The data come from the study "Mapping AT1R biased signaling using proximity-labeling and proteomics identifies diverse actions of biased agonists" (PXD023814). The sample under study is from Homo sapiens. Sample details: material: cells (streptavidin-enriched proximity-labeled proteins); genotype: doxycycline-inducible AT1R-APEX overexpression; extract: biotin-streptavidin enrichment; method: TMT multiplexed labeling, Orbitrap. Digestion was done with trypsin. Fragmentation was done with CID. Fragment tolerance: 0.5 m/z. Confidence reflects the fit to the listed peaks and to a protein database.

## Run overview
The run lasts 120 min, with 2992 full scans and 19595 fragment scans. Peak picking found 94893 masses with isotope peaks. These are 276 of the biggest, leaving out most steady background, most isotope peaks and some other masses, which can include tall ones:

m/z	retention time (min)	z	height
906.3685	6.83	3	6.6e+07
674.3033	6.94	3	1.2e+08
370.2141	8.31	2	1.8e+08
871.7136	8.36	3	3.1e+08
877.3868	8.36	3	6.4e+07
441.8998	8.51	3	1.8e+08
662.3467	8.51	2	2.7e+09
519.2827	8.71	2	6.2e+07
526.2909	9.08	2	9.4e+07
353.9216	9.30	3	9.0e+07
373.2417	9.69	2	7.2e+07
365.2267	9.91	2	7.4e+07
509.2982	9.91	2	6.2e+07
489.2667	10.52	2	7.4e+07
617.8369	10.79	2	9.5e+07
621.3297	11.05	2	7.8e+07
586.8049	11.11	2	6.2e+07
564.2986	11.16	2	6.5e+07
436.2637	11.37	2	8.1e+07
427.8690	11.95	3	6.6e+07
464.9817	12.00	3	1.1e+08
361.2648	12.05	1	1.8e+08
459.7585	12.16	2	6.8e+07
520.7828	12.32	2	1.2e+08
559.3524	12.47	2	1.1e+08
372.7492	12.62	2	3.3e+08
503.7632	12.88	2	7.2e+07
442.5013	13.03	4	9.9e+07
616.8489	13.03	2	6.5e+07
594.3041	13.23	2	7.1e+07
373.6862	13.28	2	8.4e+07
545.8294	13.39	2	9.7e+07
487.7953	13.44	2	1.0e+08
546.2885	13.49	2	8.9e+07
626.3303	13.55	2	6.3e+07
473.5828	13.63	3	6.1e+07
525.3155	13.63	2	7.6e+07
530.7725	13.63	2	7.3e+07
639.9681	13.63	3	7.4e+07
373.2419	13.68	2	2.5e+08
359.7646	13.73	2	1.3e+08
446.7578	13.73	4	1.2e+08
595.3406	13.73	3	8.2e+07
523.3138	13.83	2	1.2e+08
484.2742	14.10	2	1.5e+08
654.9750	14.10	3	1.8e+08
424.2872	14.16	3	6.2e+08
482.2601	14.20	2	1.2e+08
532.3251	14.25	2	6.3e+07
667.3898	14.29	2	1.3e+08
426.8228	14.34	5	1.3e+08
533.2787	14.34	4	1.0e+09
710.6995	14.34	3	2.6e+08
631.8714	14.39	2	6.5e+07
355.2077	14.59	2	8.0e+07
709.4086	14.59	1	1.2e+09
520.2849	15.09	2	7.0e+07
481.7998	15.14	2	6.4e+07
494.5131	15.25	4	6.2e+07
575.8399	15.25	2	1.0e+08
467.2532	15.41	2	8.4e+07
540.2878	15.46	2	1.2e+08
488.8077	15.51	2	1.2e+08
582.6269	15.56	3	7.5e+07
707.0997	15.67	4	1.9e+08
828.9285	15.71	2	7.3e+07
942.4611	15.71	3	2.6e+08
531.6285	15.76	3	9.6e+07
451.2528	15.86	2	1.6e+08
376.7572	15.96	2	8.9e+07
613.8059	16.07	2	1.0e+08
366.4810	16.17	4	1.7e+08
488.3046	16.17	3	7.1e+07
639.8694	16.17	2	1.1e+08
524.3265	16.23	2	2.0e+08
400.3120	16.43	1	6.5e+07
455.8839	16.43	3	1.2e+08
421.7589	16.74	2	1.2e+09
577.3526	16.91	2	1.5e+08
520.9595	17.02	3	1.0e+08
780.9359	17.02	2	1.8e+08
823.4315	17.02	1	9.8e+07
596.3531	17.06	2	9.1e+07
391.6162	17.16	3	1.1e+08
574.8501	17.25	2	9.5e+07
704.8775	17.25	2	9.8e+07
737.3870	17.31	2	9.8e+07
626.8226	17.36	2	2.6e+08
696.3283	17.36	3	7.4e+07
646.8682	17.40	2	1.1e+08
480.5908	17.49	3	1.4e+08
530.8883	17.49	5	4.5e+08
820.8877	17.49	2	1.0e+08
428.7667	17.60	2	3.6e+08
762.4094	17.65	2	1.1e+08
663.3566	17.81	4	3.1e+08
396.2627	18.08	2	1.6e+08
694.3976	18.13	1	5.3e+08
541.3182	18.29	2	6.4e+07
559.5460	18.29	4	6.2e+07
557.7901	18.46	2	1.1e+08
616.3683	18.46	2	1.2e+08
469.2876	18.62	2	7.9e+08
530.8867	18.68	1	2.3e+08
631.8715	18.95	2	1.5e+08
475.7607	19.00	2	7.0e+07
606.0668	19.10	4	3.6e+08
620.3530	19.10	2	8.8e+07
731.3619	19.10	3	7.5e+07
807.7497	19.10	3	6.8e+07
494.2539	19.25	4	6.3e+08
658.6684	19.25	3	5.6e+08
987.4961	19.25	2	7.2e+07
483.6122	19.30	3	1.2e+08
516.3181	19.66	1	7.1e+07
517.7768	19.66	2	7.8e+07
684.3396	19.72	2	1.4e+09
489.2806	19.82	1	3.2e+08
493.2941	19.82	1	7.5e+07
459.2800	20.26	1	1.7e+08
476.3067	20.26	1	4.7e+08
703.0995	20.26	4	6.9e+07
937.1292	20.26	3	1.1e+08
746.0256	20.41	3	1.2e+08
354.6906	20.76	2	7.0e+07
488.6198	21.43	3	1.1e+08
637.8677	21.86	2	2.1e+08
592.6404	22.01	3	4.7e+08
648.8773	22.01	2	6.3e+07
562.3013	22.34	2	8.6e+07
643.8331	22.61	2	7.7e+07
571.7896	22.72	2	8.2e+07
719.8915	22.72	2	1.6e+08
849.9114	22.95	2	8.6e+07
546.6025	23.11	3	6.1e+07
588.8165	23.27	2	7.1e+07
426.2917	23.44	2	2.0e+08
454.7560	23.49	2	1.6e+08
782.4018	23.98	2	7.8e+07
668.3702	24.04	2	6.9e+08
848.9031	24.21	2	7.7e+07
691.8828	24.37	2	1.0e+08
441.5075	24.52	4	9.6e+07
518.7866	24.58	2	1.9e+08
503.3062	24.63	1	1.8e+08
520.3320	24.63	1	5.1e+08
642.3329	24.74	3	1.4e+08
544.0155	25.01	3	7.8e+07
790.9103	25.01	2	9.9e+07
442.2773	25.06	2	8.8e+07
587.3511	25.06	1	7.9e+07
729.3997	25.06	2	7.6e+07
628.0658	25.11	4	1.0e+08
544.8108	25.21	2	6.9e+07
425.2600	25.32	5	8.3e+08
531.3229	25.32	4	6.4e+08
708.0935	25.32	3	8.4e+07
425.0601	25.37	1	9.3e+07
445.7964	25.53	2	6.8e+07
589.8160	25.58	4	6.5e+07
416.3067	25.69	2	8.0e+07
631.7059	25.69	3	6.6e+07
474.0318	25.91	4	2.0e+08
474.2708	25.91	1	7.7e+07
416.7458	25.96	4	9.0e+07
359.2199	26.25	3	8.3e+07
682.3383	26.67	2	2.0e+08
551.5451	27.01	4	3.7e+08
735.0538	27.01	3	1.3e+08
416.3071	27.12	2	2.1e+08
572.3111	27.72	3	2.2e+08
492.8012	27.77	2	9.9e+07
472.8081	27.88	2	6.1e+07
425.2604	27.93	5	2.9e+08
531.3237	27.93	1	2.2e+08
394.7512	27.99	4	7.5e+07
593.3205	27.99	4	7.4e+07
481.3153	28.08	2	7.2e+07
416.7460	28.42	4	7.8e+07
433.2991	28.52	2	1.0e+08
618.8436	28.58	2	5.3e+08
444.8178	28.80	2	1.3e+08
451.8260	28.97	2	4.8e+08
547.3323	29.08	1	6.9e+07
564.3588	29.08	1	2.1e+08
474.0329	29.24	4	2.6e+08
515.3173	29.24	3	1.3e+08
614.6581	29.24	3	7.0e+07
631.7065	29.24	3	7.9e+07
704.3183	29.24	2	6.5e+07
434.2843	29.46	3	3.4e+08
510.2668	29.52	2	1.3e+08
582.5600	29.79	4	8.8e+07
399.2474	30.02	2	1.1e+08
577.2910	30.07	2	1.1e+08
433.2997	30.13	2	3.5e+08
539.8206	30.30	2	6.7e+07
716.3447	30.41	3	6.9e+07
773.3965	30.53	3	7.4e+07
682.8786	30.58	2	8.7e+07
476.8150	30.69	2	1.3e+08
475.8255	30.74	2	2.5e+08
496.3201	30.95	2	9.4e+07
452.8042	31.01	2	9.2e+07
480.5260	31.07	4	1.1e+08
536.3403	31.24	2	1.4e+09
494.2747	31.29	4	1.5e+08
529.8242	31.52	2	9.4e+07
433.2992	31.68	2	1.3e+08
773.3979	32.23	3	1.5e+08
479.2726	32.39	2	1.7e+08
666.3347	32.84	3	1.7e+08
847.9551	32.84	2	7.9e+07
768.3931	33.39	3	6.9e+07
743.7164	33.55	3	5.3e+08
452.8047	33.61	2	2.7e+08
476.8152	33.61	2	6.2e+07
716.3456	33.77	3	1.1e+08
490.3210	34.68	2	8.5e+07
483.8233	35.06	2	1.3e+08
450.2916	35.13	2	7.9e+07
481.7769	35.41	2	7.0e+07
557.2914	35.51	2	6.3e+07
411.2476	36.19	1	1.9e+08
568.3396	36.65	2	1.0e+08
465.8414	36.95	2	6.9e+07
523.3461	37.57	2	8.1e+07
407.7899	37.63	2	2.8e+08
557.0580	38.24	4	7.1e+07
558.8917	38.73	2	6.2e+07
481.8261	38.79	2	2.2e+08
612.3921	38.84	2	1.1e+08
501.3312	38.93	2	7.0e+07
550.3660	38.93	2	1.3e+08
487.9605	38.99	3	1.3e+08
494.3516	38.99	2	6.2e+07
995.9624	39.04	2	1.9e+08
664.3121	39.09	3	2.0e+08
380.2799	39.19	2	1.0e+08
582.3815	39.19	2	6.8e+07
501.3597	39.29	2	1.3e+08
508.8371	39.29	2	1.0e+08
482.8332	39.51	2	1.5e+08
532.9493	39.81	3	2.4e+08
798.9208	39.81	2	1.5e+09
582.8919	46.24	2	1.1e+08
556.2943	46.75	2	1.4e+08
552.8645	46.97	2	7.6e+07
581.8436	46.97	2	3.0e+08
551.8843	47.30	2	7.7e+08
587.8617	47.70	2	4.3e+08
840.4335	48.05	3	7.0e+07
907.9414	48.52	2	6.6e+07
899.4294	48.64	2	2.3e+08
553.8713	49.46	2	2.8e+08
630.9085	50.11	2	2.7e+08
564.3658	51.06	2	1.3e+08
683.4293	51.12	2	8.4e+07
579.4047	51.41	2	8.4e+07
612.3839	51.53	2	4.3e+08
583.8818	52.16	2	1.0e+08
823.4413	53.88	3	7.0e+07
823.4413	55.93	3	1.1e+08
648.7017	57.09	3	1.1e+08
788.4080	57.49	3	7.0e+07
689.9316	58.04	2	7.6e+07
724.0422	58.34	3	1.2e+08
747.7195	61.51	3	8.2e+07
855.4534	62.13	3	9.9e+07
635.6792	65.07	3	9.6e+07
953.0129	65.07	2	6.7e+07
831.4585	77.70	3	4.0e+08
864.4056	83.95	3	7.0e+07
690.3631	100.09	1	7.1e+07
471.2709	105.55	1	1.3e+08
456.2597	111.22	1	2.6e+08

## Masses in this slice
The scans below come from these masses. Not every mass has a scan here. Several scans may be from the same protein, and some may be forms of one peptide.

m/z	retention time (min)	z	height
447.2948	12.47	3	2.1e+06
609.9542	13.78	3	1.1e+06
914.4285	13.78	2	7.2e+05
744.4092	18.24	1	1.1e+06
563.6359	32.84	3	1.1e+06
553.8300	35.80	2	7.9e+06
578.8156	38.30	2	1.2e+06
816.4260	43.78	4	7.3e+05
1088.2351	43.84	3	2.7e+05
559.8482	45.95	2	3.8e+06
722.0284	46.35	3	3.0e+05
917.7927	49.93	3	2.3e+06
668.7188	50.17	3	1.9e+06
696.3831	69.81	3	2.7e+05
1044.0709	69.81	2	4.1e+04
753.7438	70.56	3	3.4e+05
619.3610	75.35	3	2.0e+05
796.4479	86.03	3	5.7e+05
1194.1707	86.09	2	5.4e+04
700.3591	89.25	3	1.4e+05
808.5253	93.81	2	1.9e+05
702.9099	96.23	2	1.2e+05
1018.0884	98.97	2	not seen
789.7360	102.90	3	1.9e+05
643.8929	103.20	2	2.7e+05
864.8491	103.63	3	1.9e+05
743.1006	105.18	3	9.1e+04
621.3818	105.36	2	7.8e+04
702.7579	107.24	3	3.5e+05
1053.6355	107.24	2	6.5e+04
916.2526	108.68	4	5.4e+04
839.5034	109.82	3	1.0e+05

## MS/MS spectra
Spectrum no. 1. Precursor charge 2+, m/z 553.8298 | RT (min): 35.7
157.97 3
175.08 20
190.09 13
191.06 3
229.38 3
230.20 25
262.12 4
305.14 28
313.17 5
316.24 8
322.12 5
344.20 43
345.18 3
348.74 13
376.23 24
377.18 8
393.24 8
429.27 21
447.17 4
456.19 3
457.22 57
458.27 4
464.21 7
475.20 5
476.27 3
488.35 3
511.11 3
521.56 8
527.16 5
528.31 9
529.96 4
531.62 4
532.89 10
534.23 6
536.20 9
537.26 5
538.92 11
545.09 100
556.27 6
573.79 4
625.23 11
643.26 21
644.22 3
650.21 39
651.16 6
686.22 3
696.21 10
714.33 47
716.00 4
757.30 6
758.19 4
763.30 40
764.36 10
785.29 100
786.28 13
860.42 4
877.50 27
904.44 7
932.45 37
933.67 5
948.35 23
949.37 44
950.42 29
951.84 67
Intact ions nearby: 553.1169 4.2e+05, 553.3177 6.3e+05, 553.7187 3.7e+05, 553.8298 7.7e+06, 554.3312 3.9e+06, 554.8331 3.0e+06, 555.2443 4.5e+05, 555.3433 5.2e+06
Candidate peptides:
#1 (tmt)-NLVSAAFR: firm, 99%
Protein: Neutral amino acid transporter B(0) (SLC1A5, Q15758)
Labelled peaks: 157.97 y1-NH3, 175.08 y1, 305.14 y2-NH3, 316.24 a1, 322.12 y2, 344.20 b1, 376.23 y3-NH3, 377.18 y3-NH3 isotope, 393.24 y3, 429.27 a2, 447.17 y4-NH3, 457.22 b2, 458.27 b2 isotope, 464.21 y4, 528.31 a3, 534.23 y5-NH3, 545.09 prec-H2O^2+, 556.27 b3, 625.23 b4-H2O, 643.26 b4, 644.22 b4 isotope, 650.21 y6, 651.16 y6 isotope, 696.21 b5-H2O, 714.33 b5, 763.30 y7, 764.36 y7 isotope, 785.29 b6, 786.28 b6 isotope, 904.44 a7, 932.45 b7

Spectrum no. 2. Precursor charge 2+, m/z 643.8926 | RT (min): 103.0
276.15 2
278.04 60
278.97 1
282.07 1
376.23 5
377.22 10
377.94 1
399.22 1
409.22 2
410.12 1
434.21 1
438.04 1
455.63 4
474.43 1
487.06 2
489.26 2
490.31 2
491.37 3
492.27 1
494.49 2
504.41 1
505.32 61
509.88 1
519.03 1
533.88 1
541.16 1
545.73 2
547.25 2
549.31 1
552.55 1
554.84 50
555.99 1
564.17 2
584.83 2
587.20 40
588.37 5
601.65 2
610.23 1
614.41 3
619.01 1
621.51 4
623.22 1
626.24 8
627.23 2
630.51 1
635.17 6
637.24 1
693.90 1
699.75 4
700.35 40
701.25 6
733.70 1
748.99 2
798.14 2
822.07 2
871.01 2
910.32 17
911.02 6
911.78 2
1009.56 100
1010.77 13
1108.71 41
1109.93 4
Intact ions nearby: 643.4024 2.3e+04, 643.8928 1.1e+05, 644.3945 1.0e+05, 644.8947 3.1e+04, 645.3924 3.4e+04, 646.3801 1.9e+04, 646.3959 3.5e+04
Candidate peptides:
#1 (tmt)-MIILPLVVC(cam): firm, 99%
Protein: Neutral amino acid transporter B(0) (SLC1A5, Q15758) (or a close relative)
Labelled peaks: 278.04 y2, 377.22 y3, 490.31 y4, 587.20 y5, 588.37 y5 isotope, 700.35 y6, 701.25 y6 isotope, 910.32 b6, 1009.56 b7, 1108.71 b8

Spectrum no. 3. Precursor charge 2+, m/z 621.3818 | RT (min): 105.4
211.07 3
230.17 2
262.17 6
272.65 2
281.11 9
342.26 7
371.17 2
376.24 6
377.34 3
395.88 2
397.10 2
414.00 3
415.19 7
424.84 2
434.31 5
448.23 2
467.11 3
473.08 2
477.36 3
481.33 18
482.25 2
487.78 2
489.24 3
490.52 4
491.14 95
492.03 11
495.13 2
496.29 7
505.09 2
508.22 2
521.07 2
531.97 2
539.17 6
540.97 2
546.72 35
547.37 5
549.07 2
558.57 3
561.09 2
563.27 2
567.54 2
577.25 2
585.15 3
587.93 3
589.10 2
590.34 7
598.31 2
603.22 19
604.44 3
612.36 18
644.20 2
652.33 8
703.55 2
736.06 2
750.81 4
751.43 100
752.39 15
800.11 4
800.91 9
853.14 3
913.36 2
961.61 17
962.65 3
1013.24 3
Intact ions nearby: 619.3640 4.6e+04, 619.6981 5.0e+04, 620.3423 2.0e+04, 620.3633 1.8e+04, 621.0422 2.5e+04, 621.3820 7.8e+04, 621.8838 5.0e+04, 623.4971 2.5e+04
Candidate peptides:
#1 (tmt)-VPIIVPIMM: firm, 99%
Protein: AP-3 complex subunit beta-1 (AP3B1, O00203) (or a close relative)
Labelled peaks: 281.11 y2, 491.14 y4, 492.03 y4 isotope, 539.17 b3, 590.34 y5, 612.36 prec-H2O^2+, 652.33 b4, 751.43 b5, 752.39 b5 isotope, 961.61 b7, 962.65 b7 isotope

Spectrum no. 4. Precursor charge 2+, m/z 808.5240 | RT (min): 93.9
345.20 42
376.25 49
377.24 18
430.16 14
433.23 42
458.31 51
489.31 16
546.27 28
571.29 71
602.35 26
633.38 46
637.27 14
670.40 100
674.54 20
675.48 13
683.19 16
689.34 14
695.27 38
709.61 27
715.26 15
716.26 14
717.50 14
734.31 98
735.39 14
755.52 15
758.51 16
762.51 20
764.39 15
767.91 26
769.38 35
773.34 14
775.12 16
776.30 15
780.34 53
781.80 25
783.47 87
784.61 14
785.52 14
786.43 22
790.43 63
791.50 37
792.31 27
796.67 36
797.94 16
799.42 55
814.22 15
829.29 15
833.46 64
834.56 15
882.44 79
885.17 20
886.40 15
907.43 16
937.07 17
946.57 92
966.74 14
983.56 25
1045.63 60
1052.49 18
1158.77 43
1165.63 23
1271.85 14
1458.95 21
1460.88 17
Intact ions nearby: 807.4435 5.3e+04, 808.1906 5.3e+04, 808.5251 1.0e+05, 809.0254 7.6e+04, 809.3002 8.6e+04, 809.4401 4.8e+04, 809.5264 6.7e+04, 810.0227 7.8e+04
Candidate peptides:
#1 (tmt)-DIIVLVTSLGK(tmt): firm, 99%
Protein: Neutral amino acid transporter A (SLC1A4, P43007)
Labelled peaks: 345.20 b1, 376.25 y1, 430.16 a2, 433.23 y2, 458.31 b2, 546.27 y3, 571.29 b3, 633.38 y4, 670.40 b4, 734.31 y5, 735.39 y5 isotope, 755.52 a5, 783.47 b5, 784.61 b5 isotope, 799.42 prec-H2O^2+, 833.46 y6, 834.56 y6 isotope, 882.44 b6, 946.57 y7, 983.56 b7, 1045.63 y8, 1158.77 y9, 1165.63 b9-H2O, 1271.85 y10

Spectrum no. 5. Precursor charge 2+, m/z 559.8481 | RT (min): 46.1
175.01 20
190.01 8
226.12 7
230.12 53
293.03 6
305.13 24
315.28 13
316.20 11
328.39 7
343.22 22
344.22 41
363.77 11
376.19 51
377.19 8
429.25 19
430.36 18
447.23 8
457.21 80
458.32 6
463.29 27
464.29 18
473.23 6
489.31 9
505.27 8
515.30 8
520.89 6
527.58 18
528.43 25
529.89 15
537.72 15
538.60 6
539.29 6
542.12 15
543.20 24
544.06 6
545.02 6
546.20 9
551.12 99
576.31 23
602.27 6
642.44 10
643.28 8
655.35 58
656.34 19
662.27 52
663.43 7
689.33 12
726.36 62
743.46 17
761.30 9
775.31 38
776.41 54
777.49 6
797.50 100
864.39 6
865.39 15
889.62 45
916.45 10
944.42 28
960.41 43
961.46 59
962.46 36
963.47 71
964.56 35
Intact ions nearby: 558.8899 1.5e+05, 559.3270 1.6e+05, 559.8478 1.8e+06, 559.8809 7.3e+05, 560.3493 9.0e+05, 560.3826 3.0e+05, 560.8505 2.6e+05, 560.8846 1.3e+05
Candidate peptides:
#1 (tmt)-NLVVAAFR: firm, 99%
Protein: Neutral amino acid transporter A (SLC1A4, P43007)
Labelled peaks: 175.01 y1, 305.13 y2-NH3, 344.22 b1, 429.25 a2, 457.21 b2, 458.32 b2 isotope, 539.29 b3-NH3, 546.20 y5-NH3, 551.12 prec-H2O^2+, 655.35 b4, 656.34 b4 isotope, 662.27 y6, 663.43 y6 isotope, 726.36 b5, 775.31 y7, 797.50 b6, 916.45 a7, 944.42 b7

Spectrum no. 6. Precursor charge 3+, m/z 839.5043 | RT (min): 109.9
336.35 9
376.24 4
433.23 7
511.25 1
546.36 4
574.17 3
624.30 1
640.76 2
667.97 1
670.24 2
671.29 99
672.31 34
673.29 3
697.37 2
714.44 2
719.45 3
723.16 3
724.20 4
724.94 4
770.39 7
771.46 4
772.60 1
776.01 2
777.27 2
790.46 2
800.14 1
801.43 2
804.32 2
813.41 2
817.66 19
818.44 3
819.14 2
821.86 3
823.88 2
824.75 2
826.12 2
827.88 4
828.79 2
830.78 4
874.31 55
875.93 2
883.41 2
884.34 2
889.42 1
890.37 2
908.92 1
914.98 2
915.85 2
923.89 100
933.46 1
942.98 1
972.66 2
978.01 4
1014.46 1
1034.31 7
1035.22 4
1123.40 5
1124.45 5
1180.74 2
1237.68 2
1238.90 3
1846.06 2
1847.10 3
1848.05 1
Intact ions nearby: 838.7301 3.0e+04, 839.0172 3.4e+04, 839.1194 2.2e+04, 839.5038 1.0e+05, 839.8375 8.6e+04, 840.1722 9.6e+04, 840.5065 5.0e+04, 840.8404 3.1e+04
Candidate peptides:
#1 (tmt)-YYELLLVNPIWLVPPTK(tmt): good, 90%
Protein: Chloride channel CLIC-like protein 1 (CLCC1, Q96S66)
Labelled peaks: 336.35 y4^2+, 376.24 y1, 574.17 y3, 671.29 y4, 672.31 y4 isotope, 724.20 b10^2+, 770.39 y5, 771.46 y5 isotope, 817.66 b11^2+, 874.31 b12^2+, 923.89 b13^2+, 1123.40 b7, 1237.68 b8

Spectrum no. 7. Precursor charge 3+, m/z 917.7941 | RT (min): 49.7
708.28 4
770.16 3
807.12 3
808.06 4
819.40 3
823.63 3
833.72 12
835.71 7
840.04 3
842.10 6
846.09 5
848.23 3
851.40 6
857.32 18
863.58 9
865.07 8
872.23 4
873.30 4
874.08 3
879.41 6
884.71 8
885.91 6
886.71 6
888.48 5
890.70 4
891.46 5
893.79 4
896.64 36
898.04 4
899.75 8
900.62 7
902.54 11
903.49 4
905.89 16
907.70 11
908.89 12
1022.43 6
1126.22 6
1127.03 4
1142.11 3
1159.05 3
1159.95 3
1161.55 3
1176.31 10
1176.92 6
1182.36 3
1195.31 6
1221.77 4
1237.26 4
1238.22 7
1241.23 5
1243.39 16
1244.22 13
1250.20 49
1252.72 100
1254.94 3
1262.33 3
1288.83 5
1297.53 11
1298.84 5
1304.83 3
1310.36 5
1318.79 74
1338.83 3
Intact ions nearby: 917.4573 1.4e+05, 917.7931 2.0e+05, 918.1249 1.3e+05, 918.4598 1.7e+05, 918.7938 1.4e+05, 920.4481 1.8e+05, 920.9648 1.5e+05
Candidate peptides: no reliable match

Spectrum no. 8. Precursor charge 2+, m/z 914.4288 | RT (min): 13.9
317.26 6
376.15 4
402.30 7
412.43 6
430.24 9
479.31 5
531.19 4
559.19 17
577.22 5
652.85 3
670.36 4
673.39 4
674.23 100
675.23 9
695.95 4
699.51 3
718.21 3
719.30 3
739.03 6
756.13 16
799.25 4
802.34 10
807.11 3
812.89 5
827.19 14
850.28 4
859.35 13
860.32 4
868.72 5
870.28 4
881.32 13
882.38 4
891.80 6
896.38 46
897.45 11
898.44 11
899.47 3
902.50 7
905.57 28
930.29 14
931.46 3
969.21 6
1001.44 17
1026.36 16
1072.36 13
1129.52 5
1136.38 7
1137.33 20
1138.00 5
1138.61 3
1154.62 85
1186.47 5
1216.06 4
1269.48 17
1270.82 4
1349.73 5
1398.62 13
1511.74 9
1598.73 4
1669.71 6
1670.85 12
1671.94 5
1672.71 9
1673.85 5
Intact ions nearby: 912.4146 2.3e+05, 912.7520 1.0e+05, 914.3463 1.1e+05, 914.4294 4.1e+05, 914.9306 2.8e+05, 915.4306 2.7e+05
Candidate peptides:
#1 (tmt)-SIEDQGAAAGGYC(cam)GSR: firm, 99%
Protein: Neutral amino acid transporter B(0) (SLC1A5, Q15758)
Labelled peaks: 317.26 b1, 402.30 a2, 430.24 b2, 479.31 y4, 531.19 a3, 559.19 b3, 674.23 b4, 675.23 b4 isotope, 756.13 y7, 802.34 b5, 827.19 y8, 859.35 b6, 860.32 b6 isotope, 881.32 y9-NH3, 882.38 y9-NH3 isotope, 902.50 a7, 905.57 prec-H2O^2+, 930.29 b7, 931.46 b7 isotope, 969.21 y10, 1001.44 b8, 1026.36 y11, 1072.36 b9, 1129.52 b10, 1136.38 y12-H2O, 1137.33 y12-NH3, 1154.62 y12, 1186.47 b11, 1269.48 y13, 1349.73 b12, 1398.62 y14, 1511.74 y15

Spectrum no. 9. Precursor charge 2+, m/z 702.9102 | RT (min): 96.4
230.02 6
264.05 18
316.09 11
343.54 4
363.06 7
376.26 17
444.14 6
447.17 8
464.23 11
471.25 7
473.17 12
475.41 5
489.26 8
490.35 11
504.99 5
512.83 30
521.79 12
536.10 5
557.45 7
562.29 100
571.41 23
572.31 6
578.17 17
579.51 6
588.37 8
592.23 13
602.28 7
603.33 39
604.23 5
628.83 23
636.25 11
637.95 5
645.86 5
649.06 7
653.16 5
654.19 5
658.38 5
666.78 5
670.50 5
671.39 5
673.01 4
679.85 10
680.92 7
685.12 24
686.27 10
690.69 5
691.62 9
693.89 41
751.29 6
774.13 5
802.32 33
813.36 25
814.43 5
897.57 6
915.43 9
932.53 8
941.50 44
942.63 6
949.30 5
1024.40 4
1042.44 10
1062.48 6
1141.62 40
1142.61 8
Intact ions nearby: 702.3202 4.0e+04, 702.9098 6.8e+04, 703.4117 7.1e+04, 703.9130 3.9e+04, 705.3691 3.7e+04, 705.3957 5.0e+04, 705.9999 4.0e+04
Candidate peptides:
#1 (tmt)-FILPIGATVNM: firm, 99%
Protein: Neutral amino acid transporter B(0) (SLC1A5, Q15758) (or a close relative)
Labelled peaks: 264.05 y2, 363.06 y3, 447.17 y4-NH3, 464.23 y4, 473.17 b2-NH3, 490.35 b2, 592.23 y6, 603.33 b3, 604.23 b3 isotope, 693.89 prec-H2O^2+, 802.32 y8, 813.36 b5, 814.43 b5 isotope, 915.43 y9, 941.50 b7, 942.63 b7 isotope, 1042.44 b8, 1141.62 b9, 1142.61 b9 isotope

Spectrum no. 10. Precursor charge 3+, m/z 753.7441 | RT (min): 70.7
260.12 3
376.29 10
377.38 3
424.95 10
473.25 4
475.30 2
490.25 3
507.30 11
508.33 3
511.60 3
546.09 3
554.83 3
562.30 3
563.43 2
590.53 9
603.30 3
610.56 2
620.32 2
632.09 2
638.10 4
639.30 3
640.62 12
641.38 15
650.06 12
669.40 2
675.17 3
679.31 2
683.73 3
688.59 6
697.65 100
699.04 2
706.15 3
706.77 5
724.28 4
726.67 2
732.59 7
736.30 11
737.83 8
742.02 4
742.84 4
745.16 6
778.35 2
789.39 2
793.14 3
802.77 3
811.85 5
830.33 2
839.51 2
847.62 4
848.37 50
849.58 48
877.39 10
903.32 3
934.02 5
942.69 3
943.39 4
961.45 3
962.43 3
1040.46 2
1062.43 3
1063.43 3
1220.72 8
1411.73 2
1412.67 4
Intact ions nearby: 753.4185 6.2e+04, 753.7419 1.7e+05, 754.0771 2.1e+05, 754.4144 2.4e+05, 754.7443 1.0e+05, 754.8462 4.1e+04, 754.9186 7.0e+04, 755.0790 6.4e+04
Candidate peptides:
#1 (tmt)-ATAFGTSSSSATLPLMMK(tmt): firm, 99%
Protein: Neutral amino acid transporter B(0) (SLC1A5, Q15758)
Labelled peaks: 376.29 y1, 377.38 y1 isotope, 424.95 y5^2+, 473.25 b3, 490.25 y2-NH3, 507.30 y2, 508.33 y2 isotope, 554.83 b10-H2O^2+, 590.53 b11-H2O^2+, 640.62 b12-H2O^2+, 650.06 b12^2+, 697.65 y11^2+ or b13-H2O^2+, 778.35 b6, 848.37 y5, 877.39 b16^2+, 1220.72 y9, 1411.73 b13

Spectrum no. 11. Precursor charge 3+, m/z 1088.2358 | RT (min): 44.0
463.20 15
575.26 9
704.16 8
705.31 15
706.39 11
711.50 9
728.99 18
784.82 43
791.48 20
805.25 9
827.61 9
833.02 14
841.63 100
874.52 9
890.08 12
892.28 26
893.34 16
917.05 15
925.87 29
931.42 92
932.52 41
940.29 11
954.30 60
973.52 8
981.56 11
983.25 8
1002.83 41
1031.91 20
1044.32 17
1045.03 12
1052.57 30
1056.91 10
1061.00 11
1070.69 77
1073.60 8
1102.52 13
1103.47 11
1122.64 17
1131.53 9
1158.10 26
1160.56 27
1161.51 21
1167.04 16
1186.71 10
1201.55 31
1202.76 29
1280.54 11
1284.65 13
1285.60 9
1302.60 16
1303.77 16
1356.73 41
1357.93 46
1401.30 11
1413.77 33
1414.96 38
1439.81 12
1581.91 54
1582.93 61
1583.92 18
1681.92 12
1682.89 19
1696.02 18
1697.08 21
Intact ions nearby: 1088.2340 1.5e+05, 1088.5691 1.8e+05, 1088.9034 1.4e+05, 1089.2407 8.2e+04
Candidate peptides:
#1 (tmt)-SEEETSPLVTHQNPAGPVASAPELESK(tmt): firm, 98%
Protein: Neutral amino acid transporter A (SLC1A4, P43007)
Labelled peaks: 463.20 y2, 575.26 b3, 704.16 b4, 705.31 y4, 784.82 b12^2+, 791.48 y14^2+, 805.25 b5, 841.63 b13^2+, 890.08 b14^2+, 892.28 b6, 893.34 b6 isotope, 925.87 b15^2+, 931.42 y6, 932.52 y6 isotope, 954.30 b16^2+, 1002.83 b17^2+, 1031.91 y18^2+, 1102.52 b8, 1103.47 b8 isotope, 1131.53 b20^2+, 1160.56 y9, 1161.51 y9 isotope, 1167.04 b21^2+, 1201.55 b9, 1280.54 y23^2+, 1284.65 b10-H2O, 1285.60 b10-H2O isotope, 1302.60 b10, 1303.77 b10 isotope, 1356.73 y11, 1413.77 y12, 1439.81 b11, 1581.91 y14, 1582.93 y14 isotope, 1681.92 b13, 1696.02 y15, 1697.08 y15 isotope

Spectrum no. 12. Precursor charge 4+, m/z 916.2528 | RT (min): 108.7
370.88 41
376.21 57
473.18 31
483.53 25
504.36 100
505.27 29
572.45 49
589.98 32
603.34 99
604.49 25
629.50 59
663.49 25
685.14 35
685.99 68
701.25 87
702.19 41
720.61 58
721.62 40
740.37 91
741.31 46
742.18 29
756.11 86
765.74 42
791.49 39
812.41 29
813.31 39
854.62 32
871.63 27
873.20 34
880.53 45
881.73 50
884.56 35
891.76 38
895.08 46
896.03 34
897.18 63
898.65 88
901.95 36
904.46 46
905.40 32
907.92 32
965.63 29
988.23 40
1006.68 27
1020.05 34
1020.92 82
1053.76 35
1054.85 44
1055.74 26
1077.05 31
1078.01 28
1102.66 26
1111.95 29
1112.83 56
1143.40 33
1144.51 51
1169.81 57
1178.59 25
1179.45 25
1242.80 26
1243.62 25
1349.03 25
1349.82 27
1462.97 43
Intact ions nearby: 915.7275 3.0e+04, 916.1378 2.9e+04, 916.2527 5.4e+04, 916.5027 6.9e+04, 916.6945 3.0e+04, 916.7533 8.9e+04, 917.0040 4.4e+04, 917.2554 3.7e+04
Candidate peptides:
#1 (tmt)-QDLDPVMDLLALYQGHLANFPDIIHVQK(tmt): firm, 99%
Protein: Sorting nexin-18 (SNX18, Q96RF0)
Labelled peaks: 376.21 y1, 473.18 b2, 504.36 y2, 505.27 y2 isotope, 589.98 y8^2+, 603.34 y3, 604.49 y3 isotope, 663.49 y9^2+, 701.25 b4, 702.19 b4 isotope, 740.37 y4, 741.31 y4 isotope, 812.41 y12^2+, 1020.05 b16^2+, 1053.76 b26^3+, 1054.85 y16^2+, 1077.05 b17^2+, 1102.66 y17-H2O^2+ or y27^3+, 1111.95 b18^2+ or y17^2+, 1143.40 b8, 1178.59 y8, 1242.80 b20^2+, 1349.03 b22^2+

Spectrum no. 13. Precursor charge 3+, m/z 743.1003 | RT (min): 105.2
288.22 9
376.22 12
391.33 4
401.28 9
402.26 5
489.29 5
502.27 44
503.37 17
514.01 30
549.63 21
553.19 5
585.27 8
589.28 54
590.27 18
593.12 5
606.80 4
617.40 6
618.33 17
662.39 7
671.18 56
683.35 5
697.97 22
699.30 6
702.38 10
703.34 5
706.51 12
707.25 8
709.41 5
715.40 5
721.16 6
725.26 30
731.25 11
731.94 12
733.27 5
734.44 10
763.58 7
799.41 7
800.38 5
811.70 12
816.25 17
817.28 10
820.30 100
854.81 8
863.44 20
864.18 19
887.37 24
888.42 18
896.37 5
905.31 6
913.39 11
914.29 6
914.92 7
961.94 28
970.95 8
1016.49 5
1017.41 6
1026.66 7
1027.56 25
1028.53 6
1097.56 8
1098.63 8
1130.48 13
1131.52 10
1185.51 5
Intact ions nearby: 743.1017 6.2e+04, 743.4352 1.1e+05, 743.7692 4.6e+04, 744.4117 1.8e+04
Candidate peptides:
#1 (tmt)-LEILTNLANEANISTLLR: firm, 99%
Protein: AP-3 complex subunit beta-1 (AP3B1, O00203)
Labelled peaks: 288.22 y2, 401.28 y3, 502.27 y4, 503.37 y4 isotope, 514.01 b7^2+, 585.27 b3, 589.28 y5, 590.27 y5 isotope, 671.18 b10^2+, 702.38 y6, 703.34 y6 isotope, 706.51 b11^2+, 763.58 b12^2+, 799.41 b5, 800.38 b5 isotope, 816.25 y7, 817.28 y7 isotope, 820.30 b13^2+, 863.44 b14^2+, 887.37 y8, 896.37 b6-NH3, 913.39 b6, 914.29 b6 isotope, 1016.49 y9, 1026.66 b7, 1027.56 b17^2+, 1097.56 b8, 1130.48 y10, 1131.52 y10 isotope

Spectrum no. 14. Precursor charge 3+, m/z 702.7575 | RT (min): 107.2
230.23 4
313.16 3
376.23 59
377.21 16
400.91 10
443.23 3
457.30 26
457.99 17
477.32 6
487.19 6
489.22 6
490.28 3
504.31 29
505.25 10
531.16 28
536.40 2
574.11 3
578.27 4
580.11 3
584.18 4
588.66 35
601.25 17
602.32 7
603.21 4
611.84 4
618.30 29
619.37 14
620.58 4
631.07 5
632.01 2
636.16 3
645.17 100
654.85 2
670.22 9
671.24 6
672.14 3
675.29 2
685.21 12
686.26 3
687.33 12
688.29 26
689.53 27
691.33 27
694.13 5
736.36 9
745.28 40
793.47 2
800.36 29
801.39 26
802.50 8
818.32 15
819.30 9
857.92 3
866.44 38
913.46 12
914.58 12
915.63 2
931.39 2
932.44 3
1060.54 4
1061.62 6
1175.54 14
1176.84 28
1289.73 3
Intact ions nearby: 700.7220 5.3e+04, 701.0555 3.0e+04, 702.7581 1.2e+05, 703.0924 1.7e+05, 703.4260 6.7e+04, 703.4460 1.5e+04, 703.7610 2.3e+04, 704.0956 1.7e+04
Candidate peptides:
#1 (tmt)-SLGSLILFDILSNQK(tmt): firm, 99%
Protein: SEC23-interacting protein (SEC23IP, Q9Y6Y8)
Labelled peaks: 376.23 y1, 377.21 y1 isotope, 457.30 b7^2+, 504.31 y2, 505.25 y2 isotope, 531.16 b8^2+, 574.11 b4, 588.66 b9^2+, 601.25 y3-NH3, 602.32 y3-NH3 isotope, 618.30 y3, 619.37 y3 isotope, 645.17 b10^2+, 687.33 b5, 688.29 y4-NH3, 736.36 b12-H2O^2+ or b12-NH3^2+, 745.28 b12^2+, 800.36 b6 or y5-H2O, 818.32 y5, 819.30 y5 isotope, 866.44 b14^2+, 913.46 b7, 931.39 y6, 1060.54 b8, 1175.54 b9

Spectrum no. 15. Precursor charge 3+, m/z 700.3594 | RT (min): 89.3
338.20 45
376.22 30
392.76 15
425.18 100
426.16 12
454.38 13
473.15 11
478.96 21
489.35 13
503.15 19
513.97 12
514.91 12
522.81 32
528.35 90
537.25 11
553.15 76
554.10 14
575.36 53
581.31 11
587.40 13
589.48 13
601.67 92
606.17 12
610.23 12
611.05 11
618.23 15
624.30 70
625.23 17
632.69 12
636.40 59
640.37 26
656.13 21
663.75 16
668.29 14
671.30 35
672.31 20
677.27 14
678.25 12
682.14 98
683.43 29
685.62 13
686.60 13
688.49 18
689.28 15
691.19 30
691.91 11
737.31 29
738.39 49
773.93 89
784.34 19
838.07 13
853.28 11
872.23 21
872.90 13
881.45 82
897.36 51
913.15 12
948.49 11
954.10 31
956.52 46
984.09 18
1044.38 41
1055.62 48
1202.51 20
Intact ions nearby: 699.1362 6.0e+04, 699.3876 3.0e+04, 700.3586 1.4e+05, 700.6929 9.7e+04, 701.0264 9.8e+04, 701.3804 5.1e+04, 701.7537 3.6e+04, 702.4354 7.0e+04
Candidate peptides:
#1 (tmt)-C(cam)LPALGDVFC(cam)IAQSYR: firm, 99%
Protein: Asparagine--tRNA ligase, cytoplasmic (NARS1, O43776)
Labelled peaks: 338.20 y2, 425.18 y3, 426.16 y3 isotope, 503.15 b2, 522.81 y8^2+, 528.35 b8^2+, 553.15 y4, 554.10 y4 isotope, 601.67 b9^2+, 624.30 y5, 625.23 y5 isotope, 671.30 b4, 672.31 b4 isotope, 682.14 b10^2+, 737.31 y6, 738.39 b11^2+, 773.93 b12^2+, 784.34 b5, 838.07 b13^2+, 881.45 b14^2+, 897.36 y7, 954.10 b15-H2O^2+, 956.52 b7, 1044.38 y8, 1055.62 b8, 1202.51 b9

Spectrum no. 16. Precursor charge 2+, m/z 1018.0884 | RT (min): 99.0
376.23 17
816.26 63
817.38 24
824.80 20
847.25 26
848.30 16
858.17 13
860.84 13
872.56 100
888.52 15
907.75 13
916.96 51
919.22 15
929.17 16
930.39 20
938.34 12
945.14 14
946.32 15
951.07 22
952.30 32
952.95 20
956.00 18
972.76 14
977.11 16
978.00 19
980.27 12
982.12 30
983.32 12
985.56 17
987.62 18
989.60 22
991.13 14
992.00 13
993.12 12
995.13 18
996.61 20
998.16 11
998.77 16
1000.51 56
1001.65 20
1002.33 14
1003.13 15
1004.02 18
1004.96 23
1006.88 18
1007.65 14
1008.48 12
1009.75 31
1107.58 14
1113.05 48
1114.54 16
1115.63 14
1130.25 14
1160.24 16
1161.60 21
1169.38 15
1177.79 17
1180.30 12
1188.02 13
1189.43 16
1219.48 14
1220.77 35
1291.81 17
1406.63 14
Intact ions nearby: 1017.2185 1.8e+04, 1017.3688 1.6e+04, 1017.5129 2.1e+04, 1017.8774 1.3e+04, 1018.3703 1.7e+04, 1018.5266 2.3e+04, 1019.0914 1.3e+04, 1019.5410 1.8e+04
Candidate peptides:
#1 (tmt)-SLSLADLC(cam)VWATLK(tmt): speculative, 30%
Protein: Bifunctional glutamate/proline--tRNA ligase (EPRS1, P07814), if the peptide is right
Labelled peaks: 376.23 y1, 816.26 b6, 817.38 b6 isotope

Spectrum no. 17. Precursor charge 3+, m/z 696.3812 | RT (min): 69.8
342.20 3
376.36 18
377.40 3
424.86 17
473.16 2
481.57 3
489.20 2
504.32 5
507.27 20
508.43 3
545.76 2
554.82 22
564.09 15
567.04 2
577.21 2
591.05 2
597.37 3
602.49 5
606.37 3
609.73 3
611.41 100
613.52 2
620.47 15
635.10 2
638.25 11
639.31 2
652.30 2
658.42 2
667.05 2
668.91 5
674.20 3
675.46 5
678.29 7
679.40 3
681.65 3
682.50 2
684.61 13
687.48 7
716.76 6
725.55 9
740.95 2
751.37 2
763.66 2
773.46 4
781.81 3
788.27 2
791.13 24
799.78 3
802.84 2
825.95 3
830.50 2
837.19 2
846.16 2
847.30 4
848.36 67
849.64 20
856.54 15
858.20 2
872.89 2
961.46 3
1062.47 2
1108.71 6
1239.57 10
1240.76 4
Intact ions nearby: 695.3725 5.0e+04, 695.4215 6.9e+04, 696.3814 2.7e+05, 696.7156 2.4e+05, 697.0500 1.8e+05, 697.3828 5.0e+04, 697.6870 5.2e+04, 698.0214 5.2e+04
Against scan 10, the neutral mass is about 172.09 Da lighter. Shared peaks include that scan's y2, y5 and y5^2+. Shifted by that mass, divided by the ion's charge: scan 10's b6 to 606.37 (b4 here), b12^2+ to 564.09 (b10^2+ here), b13 to 1239.57 (b11 here), b16^2+ to 791.13 (b14^2+ here).
Candidate peptides:
#1 (tmt)-AFGTSSSSATLPLMMK(tmt): firm, 99%
Protein: Neutral amino acid transporter B(0) (SLC1A5, Q15758)
Labelled peaks: 376.36 y1 or y4^2+, 424.86 y5^2+, 489.20 y2-H2O, 507.27 y2, 508.43 y2 isotope, 554.82 b10-H2O^2+, 564.09 b10^2+, 606.37 b4, 620.47 b11^2+, 638.25 y3, 639.31 y3 isotope, 668.91 b12^2+, 725.55 b13^2+, 751.37 y4, 781.81 b14-H2O^2+, 791.13 b14^2+, 830.50 y5-H2O, 848.36 y5, 856.54 b15^2+, 961.46 y6, 1062.47 y7, 1239.57 b11, 1240.76 b11 isotope

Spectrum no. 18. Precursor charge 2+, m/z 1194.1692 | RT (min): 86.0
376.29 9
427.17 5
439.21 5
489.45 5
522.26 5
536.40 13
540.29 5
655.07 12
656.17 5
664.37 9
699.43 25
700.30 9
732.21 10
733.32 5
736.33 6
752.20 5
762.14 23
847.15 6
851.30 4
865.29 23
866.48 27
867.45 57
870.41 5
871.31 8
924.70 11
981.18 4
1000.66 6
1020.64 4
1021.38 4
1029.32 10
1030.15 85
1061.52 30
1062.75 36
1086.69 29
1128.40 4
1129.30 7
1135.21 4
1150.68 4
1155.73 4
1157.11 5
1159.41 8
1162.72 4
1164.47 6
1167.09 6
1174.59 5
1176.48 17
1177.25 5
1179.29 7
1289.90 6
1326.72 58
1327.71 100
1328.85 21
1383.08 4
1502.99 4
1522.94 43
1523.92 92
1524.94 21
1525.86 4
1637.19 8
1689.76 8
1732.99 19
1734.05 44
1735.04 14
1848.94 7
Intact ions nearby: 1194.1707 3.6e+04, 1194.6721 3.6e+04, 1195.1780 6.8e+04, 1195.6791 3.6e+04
Candidate peptides:
#1 SELPLDPLPVPTEEGNPLLK(tmt): firm, 99%
Protein: Neutral amino acid transporter B(0) (SLC1A5, Q15758)
Labelled peaks: 376.29 y1, 427.17 b4, 489.45 y2, 522.26 b5-H2O, 540.29 b5, 655.07 y10-H2O^2+ or b6, 664.37 y10^2+, 699.43 y4, 700.30 y4 isotope, 752.20 b7, 762.14 y12^2+, 865.29 b8, 867.45 y14^2+, 870.41 y6, 924.70 y15^2+, 981.18 y16^2+, 1020.64 y17-H2O^2+, 1061.52 b10, 1150.68 y19^2+, 1326.72 y10, 1522.94 y12, 1732.99 y14

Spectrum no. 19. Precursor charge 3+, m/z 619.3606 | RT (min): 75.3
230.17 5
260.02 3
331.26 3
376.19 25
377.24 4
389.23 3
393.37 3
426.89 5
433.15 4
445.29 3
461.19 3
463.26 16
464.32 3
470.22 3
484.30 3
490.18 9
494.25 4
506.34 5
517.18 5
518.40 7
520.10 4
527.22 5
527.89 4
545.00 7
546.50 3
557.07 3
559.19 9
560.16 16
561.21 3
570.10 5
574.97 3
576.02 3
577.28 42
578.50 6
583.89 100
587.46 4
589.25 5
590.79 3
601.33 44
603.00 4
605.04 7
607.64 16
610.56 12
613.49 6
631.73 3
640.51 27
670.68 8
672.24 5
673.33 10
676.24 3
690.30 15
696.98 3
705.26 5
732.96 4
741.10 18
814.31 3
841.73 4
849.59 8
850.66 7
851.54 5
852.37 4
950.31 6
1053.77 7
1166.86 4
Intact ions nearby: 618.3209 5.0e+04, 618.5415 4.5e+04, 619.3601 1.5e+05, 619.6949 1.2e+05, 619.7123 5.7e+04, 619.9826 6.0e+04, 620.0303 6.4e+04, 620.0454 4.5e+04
Candidate peptides:
#1 (tmt)-ALYQFSNLLNSK(tmt): firm, 99%
Protein: Plexin-B2 (PLXNB2, O15031)
Labelled peaks: 376.19 y1, 377.24 y1 isotope, 445.29 y2-H2O, 463.26 y2, 464.32 y2 isotope, 470.22 b6^2+, 527.22 b7^2+, 559.19 b3-H2O or y3-H2O, 560.16 y3-NH3, 561.21 y3-NH3 isotope, 577.28 y3 or b3, 583.89 b8^2+, 640.51 y9^2+ or b9^2+, 673.33 y4-NH3, 690.30 y4, 705.26 b4, 741.10 b11^2+

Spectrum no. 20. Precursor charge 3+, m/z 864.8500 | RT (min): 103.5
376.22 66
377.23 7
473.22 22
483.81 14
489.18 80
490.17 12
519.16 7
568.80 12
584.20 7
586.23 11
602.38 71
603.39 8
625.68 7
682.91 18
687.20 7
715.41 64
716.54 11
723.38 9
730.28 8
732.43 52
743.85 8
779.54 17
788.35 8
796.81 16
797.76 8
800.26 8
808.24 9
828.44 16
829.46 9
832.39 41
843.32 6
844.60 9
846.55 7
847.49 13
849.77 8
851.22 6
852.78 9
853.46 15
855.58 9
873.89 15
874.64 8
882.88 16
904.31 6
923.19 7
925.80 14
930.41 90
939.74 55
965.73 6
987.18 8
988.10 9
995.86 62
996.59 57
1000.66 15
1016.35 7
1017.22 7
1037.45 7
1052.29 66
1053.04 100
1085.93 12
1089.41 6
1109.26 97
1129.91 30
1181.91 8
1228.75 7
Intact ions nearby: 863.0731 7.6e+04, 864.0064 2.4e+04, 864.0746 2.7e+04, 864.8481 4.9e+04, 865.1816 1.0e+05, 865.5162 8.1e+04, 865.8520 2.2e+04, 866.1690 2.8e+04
Candidate peptides:
#1 (tmt)-SALHWAAAVNNVEATLLLLK(tmt): firm, 99%
Protein: Neurogenic locus notch homolog protein 2 (NOTCH2, Q04721)
Labelled peaks: 376.22 y1, 377.23 y1 isotope, 473.22 a3, 483.81 b7^2+, 489.18 y2, 490.17 y2 isotope, 519.16 b8^2+, 568.80 b9^2+, 602.38 y3, 603.39 y3 isotope, 625.68 b10^2+, 682.91 b11^2+, 715.41 y4, 716.54 y4 isotope, 723.38 b12-H2O^2+, 732.43 b12^2+, 796.81 b13^2+, 828.44 y5, 829.46 y5 isotope, 832.39 b14^2+, 849.77 y14^2+, 873.89 b15-H2O^2+, 882.88 b15^2+, 930.41 b16-H2O^2+, 939.74 b16^2+, 987.18 b17-H2O^2+, 995.86 b17^2+, 1000.66 y7, 1037.45 b8, 1053.04 b18^2+, 1109.26 b19^2+, 1129.91 y8 or y19-H2O^2+, 1228.75 y9

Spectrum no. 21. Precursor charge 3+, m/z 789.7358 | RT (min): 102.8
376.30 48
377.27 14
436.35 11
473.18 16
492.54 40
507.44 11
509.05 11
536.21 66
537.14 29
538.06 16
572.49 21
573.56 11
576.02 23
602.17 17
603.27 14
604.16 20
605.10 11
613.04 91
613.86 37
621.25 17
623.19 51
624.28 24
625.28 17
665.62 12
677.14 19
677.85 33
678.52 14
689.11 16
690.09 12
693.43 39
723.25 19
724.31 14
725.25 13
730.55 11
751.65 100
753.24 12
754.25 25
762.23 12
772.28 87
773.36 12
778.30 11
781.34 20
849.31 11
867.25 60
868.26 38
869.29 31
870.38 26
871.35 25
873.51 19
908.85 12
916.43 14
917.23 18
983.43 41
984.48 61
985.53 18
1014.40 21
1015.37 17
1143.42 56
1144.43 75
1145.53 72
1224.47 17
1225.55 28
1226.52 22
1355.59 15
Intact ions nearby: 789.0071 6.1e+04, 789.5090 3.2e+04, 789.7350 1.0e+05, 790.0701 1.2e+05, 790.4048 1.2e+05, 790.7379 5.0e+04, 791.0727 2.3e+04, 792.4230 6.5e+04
Candidate peptides:
#1 (tmt)-FAQFFLC(cam)PLFDESC(cam)K(tmt): firm, 99%
Protein: Insulin-degrading enzyme (IDE, P14735)
Labelled peaks: 376.30 y1, 377.27 y1 isotope, 536.21 y2, 537.14 y2 isotope, 572.49 b7^2+, 613.04 y8^2+, 621.25 b8^2+, 623.19 y3, 624.28 y3 isotope, 677.85 b9^2+, 723.25 b4, 849.31 y5-H2O, 867.25 y5, 868.26 y5 isotope, 916.43 b13^2+, 983.43 b6, 1014.40 y6, 1143.42 b7, 1224.47 y8

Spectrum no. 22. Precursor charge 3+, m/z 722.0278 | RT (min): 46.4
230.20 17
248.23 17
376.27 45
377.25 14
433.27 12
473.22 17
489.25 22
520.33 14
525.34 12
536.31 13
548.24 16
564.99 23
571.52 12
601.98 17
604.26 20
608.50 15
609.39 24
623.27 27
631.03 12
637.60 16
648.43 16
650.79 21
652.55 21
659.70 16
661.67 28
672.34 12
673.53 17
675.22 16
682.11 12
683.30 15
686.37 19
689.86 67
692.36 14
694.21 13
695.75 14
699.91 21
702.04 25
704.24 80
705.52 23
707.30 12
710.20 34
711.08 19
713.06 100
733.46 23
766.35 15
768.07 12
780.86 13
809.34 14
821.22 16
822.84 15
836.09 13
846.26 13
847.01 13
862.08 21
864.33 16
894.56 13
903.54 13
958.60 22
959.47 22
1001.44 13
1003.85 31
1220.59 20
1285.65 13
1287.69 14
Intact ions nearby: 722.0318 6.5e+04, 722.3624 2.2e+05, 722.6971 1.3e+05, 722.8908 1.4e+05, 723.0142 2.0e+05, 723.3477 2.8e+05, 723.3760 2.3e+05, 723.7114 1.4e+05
Candidate peptides: unassigned

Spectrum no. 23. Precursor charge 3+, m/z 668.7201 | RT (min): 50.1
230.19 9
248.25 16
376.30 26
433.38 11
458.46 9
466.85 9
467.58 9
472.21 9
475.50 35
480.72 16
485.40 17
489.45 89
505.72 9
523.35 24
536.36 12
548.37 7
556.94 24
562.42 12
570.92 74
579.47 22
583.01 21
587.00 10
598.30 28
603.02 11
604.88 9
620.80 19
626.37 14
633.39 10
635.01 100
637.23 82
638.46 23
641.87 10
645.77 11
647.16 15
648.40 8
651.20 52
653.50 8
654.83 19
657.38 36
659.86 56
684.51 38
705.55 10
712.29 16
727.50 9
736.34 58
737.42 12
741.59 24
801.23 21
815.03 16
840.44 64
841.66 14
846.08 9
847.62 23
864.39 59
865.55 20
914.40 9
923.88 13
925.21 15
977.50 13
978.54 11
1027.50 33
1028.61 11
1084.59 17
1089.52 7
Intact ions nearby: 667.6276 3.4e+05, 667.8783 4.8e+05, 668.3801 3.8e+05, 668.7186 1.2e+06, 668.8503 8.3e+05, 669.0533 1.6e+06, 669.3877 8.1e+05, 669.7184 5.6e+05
Candidate peptides:
#1 (tmt)-AALLNQHYQVNFK(tmt): firm, 99%
Protein: Bifunctional glutamate/proline--tRNA ligase (EPRS1, P07814)
Labelled peaks: 376.30 y1, 489.45 b7^2+, 523.35 y2, 570.92 b8^2+, 583.01 y7^2+, 598.30 b4, 635.01 b9^2+, 637.23 y3, 684.51 b10^2+, 712.29 b5, 736.34 y4, 737.42 y4 isotope, 741.59 b11^2+, 815.03 b12^2+, 840.44 b6, 864.39 y5, 865.55 y5 isotope, 977.50 b7, 1027.50 y6, 1028.61 y6 isotope

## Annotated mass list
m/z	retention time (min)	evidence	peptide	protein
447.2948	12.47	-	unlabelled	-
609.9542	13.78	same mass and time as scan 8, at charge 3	(tmt)-SIEDQGAAAGGYC(cam)GSR	SLC1A5
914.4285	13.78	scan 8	(tmt)-SIEDQGAAAGGYC(cam)GSR	SLC1A5
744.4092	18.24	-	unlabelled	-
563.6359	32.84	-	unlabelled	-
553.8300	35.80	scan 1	(tmt)-NLVSAAFR	SLC1A5
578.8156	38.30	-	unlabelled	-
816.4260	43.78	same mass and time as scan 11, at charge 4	(tmt)-SEEETSPLVTHQNPAGPVASAPELESK(tmt)	SLC1A4
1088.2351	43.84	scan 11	(tmt)-SEEETSPLVTHQNPAGPVASAPELESK(tmt)	SLC1A4
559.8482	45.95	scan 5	(tmt)-NLVVAAFR	SLC1A4
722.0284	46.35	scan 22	unlabelled	-
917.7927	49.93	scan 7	unlabelled	-
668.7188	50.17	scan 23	(tmt)-AALLNQHYQVNFK(tmt)	EPRS1
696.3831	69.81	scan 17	(tmt)-AFGTSSSSATLPLMMK(tmt)	SLC1A5
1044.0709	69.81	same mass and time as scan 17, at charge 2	(tmt)-AFGTSSSSATLPLMMK(tmt)	SLC1A5
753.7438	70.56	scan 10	(tmt)-ATAFGTSSSSATLPLMMK(tmt)	SLC1A5
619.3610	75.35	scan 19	(tmt)-ALYQFSNLLNSK(tmt)	PLXNB2
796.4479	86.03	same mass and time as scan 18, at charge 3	SELPLDPLPVPTEEGNPLLK(tmt)	SLC1A5
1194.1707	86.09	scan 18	SELPLDPLPVPTEEGNPLLK(tmt)	SLC1A5
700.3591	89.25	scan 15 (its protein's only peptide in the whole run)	(tmt)-C(cam)LPALGDVFC(cam)IAQSYR	NARS1 (rests on one peptide)
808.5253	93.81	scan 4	(tmt)-DIIVLVTSLGK(tmt)	SLC1A4
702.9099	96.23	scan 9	(tmt)-FILPIGATVNM	SLC1A5 (or a close relative)
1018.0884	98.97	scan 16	(tmt)-SLSLADLC(cam)VWATLK(tmt) (only a guess)	EPRS1, if the peptide is right
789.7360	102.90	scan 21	(tmt)-FAQFFLC(cam)PLFDESC(cam)K(tmt)	IDE
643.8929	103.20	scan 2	(tmt)-MIILPLVVC(cam)	SLC1A5 (or a close relative)
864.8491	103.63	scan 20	(tmt)-SALHWAAAVNNVEATLLLLK(tmt)	NOTCH2
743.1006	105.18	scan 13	(tmt)-LEILTNLANEANISTLLR	AP3B1
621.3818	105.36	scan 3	(tmt)-VPIIVPIMM	AP3B1 (or a close relative)
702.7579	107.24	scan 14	(tmt)-SLGSLILFDILSNQK(tmt)	SEC23IP
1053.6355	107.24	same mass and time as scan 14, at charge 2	(tmt)-SLGSLILFDILSNQK(tmt)	SEC23IP
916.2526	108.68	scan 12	(tmt)-QDLDPVMDLLALYQGHLANFPDIIHVQK(tmt)	SNX18
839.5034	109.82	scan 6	(tmt)-YYELLLVNPIWLVPPTK(tmt)	CLCC1

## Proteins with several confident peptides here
- Scans 1, 2, 8, 9, 10, 17 and 18: 7 peptides of Neutral amino acid transporter B(0) (SLC1A5, Q15758). These scans cover residues 27-42, 102-110, 195-202, 345-362, 377-387 and 503-522 of its 541 residues. 2 of the peptides could also come from a close relative.
- Scans 3 and 13: 2 peptides of AP-3 complex subunit beta-1 (AP3B1, O00203). These scans cover residues 144-152 and 390-407 of its 1094 residues. 1 of the peptides could also come from a close relative.
- Scans 4, 5 and 11: 3 peptides of Neutral amino acid transporter A (SLC1A4, P43007). These scans cover residues 182-189, 286-296 and 502-528 of its 532 residues.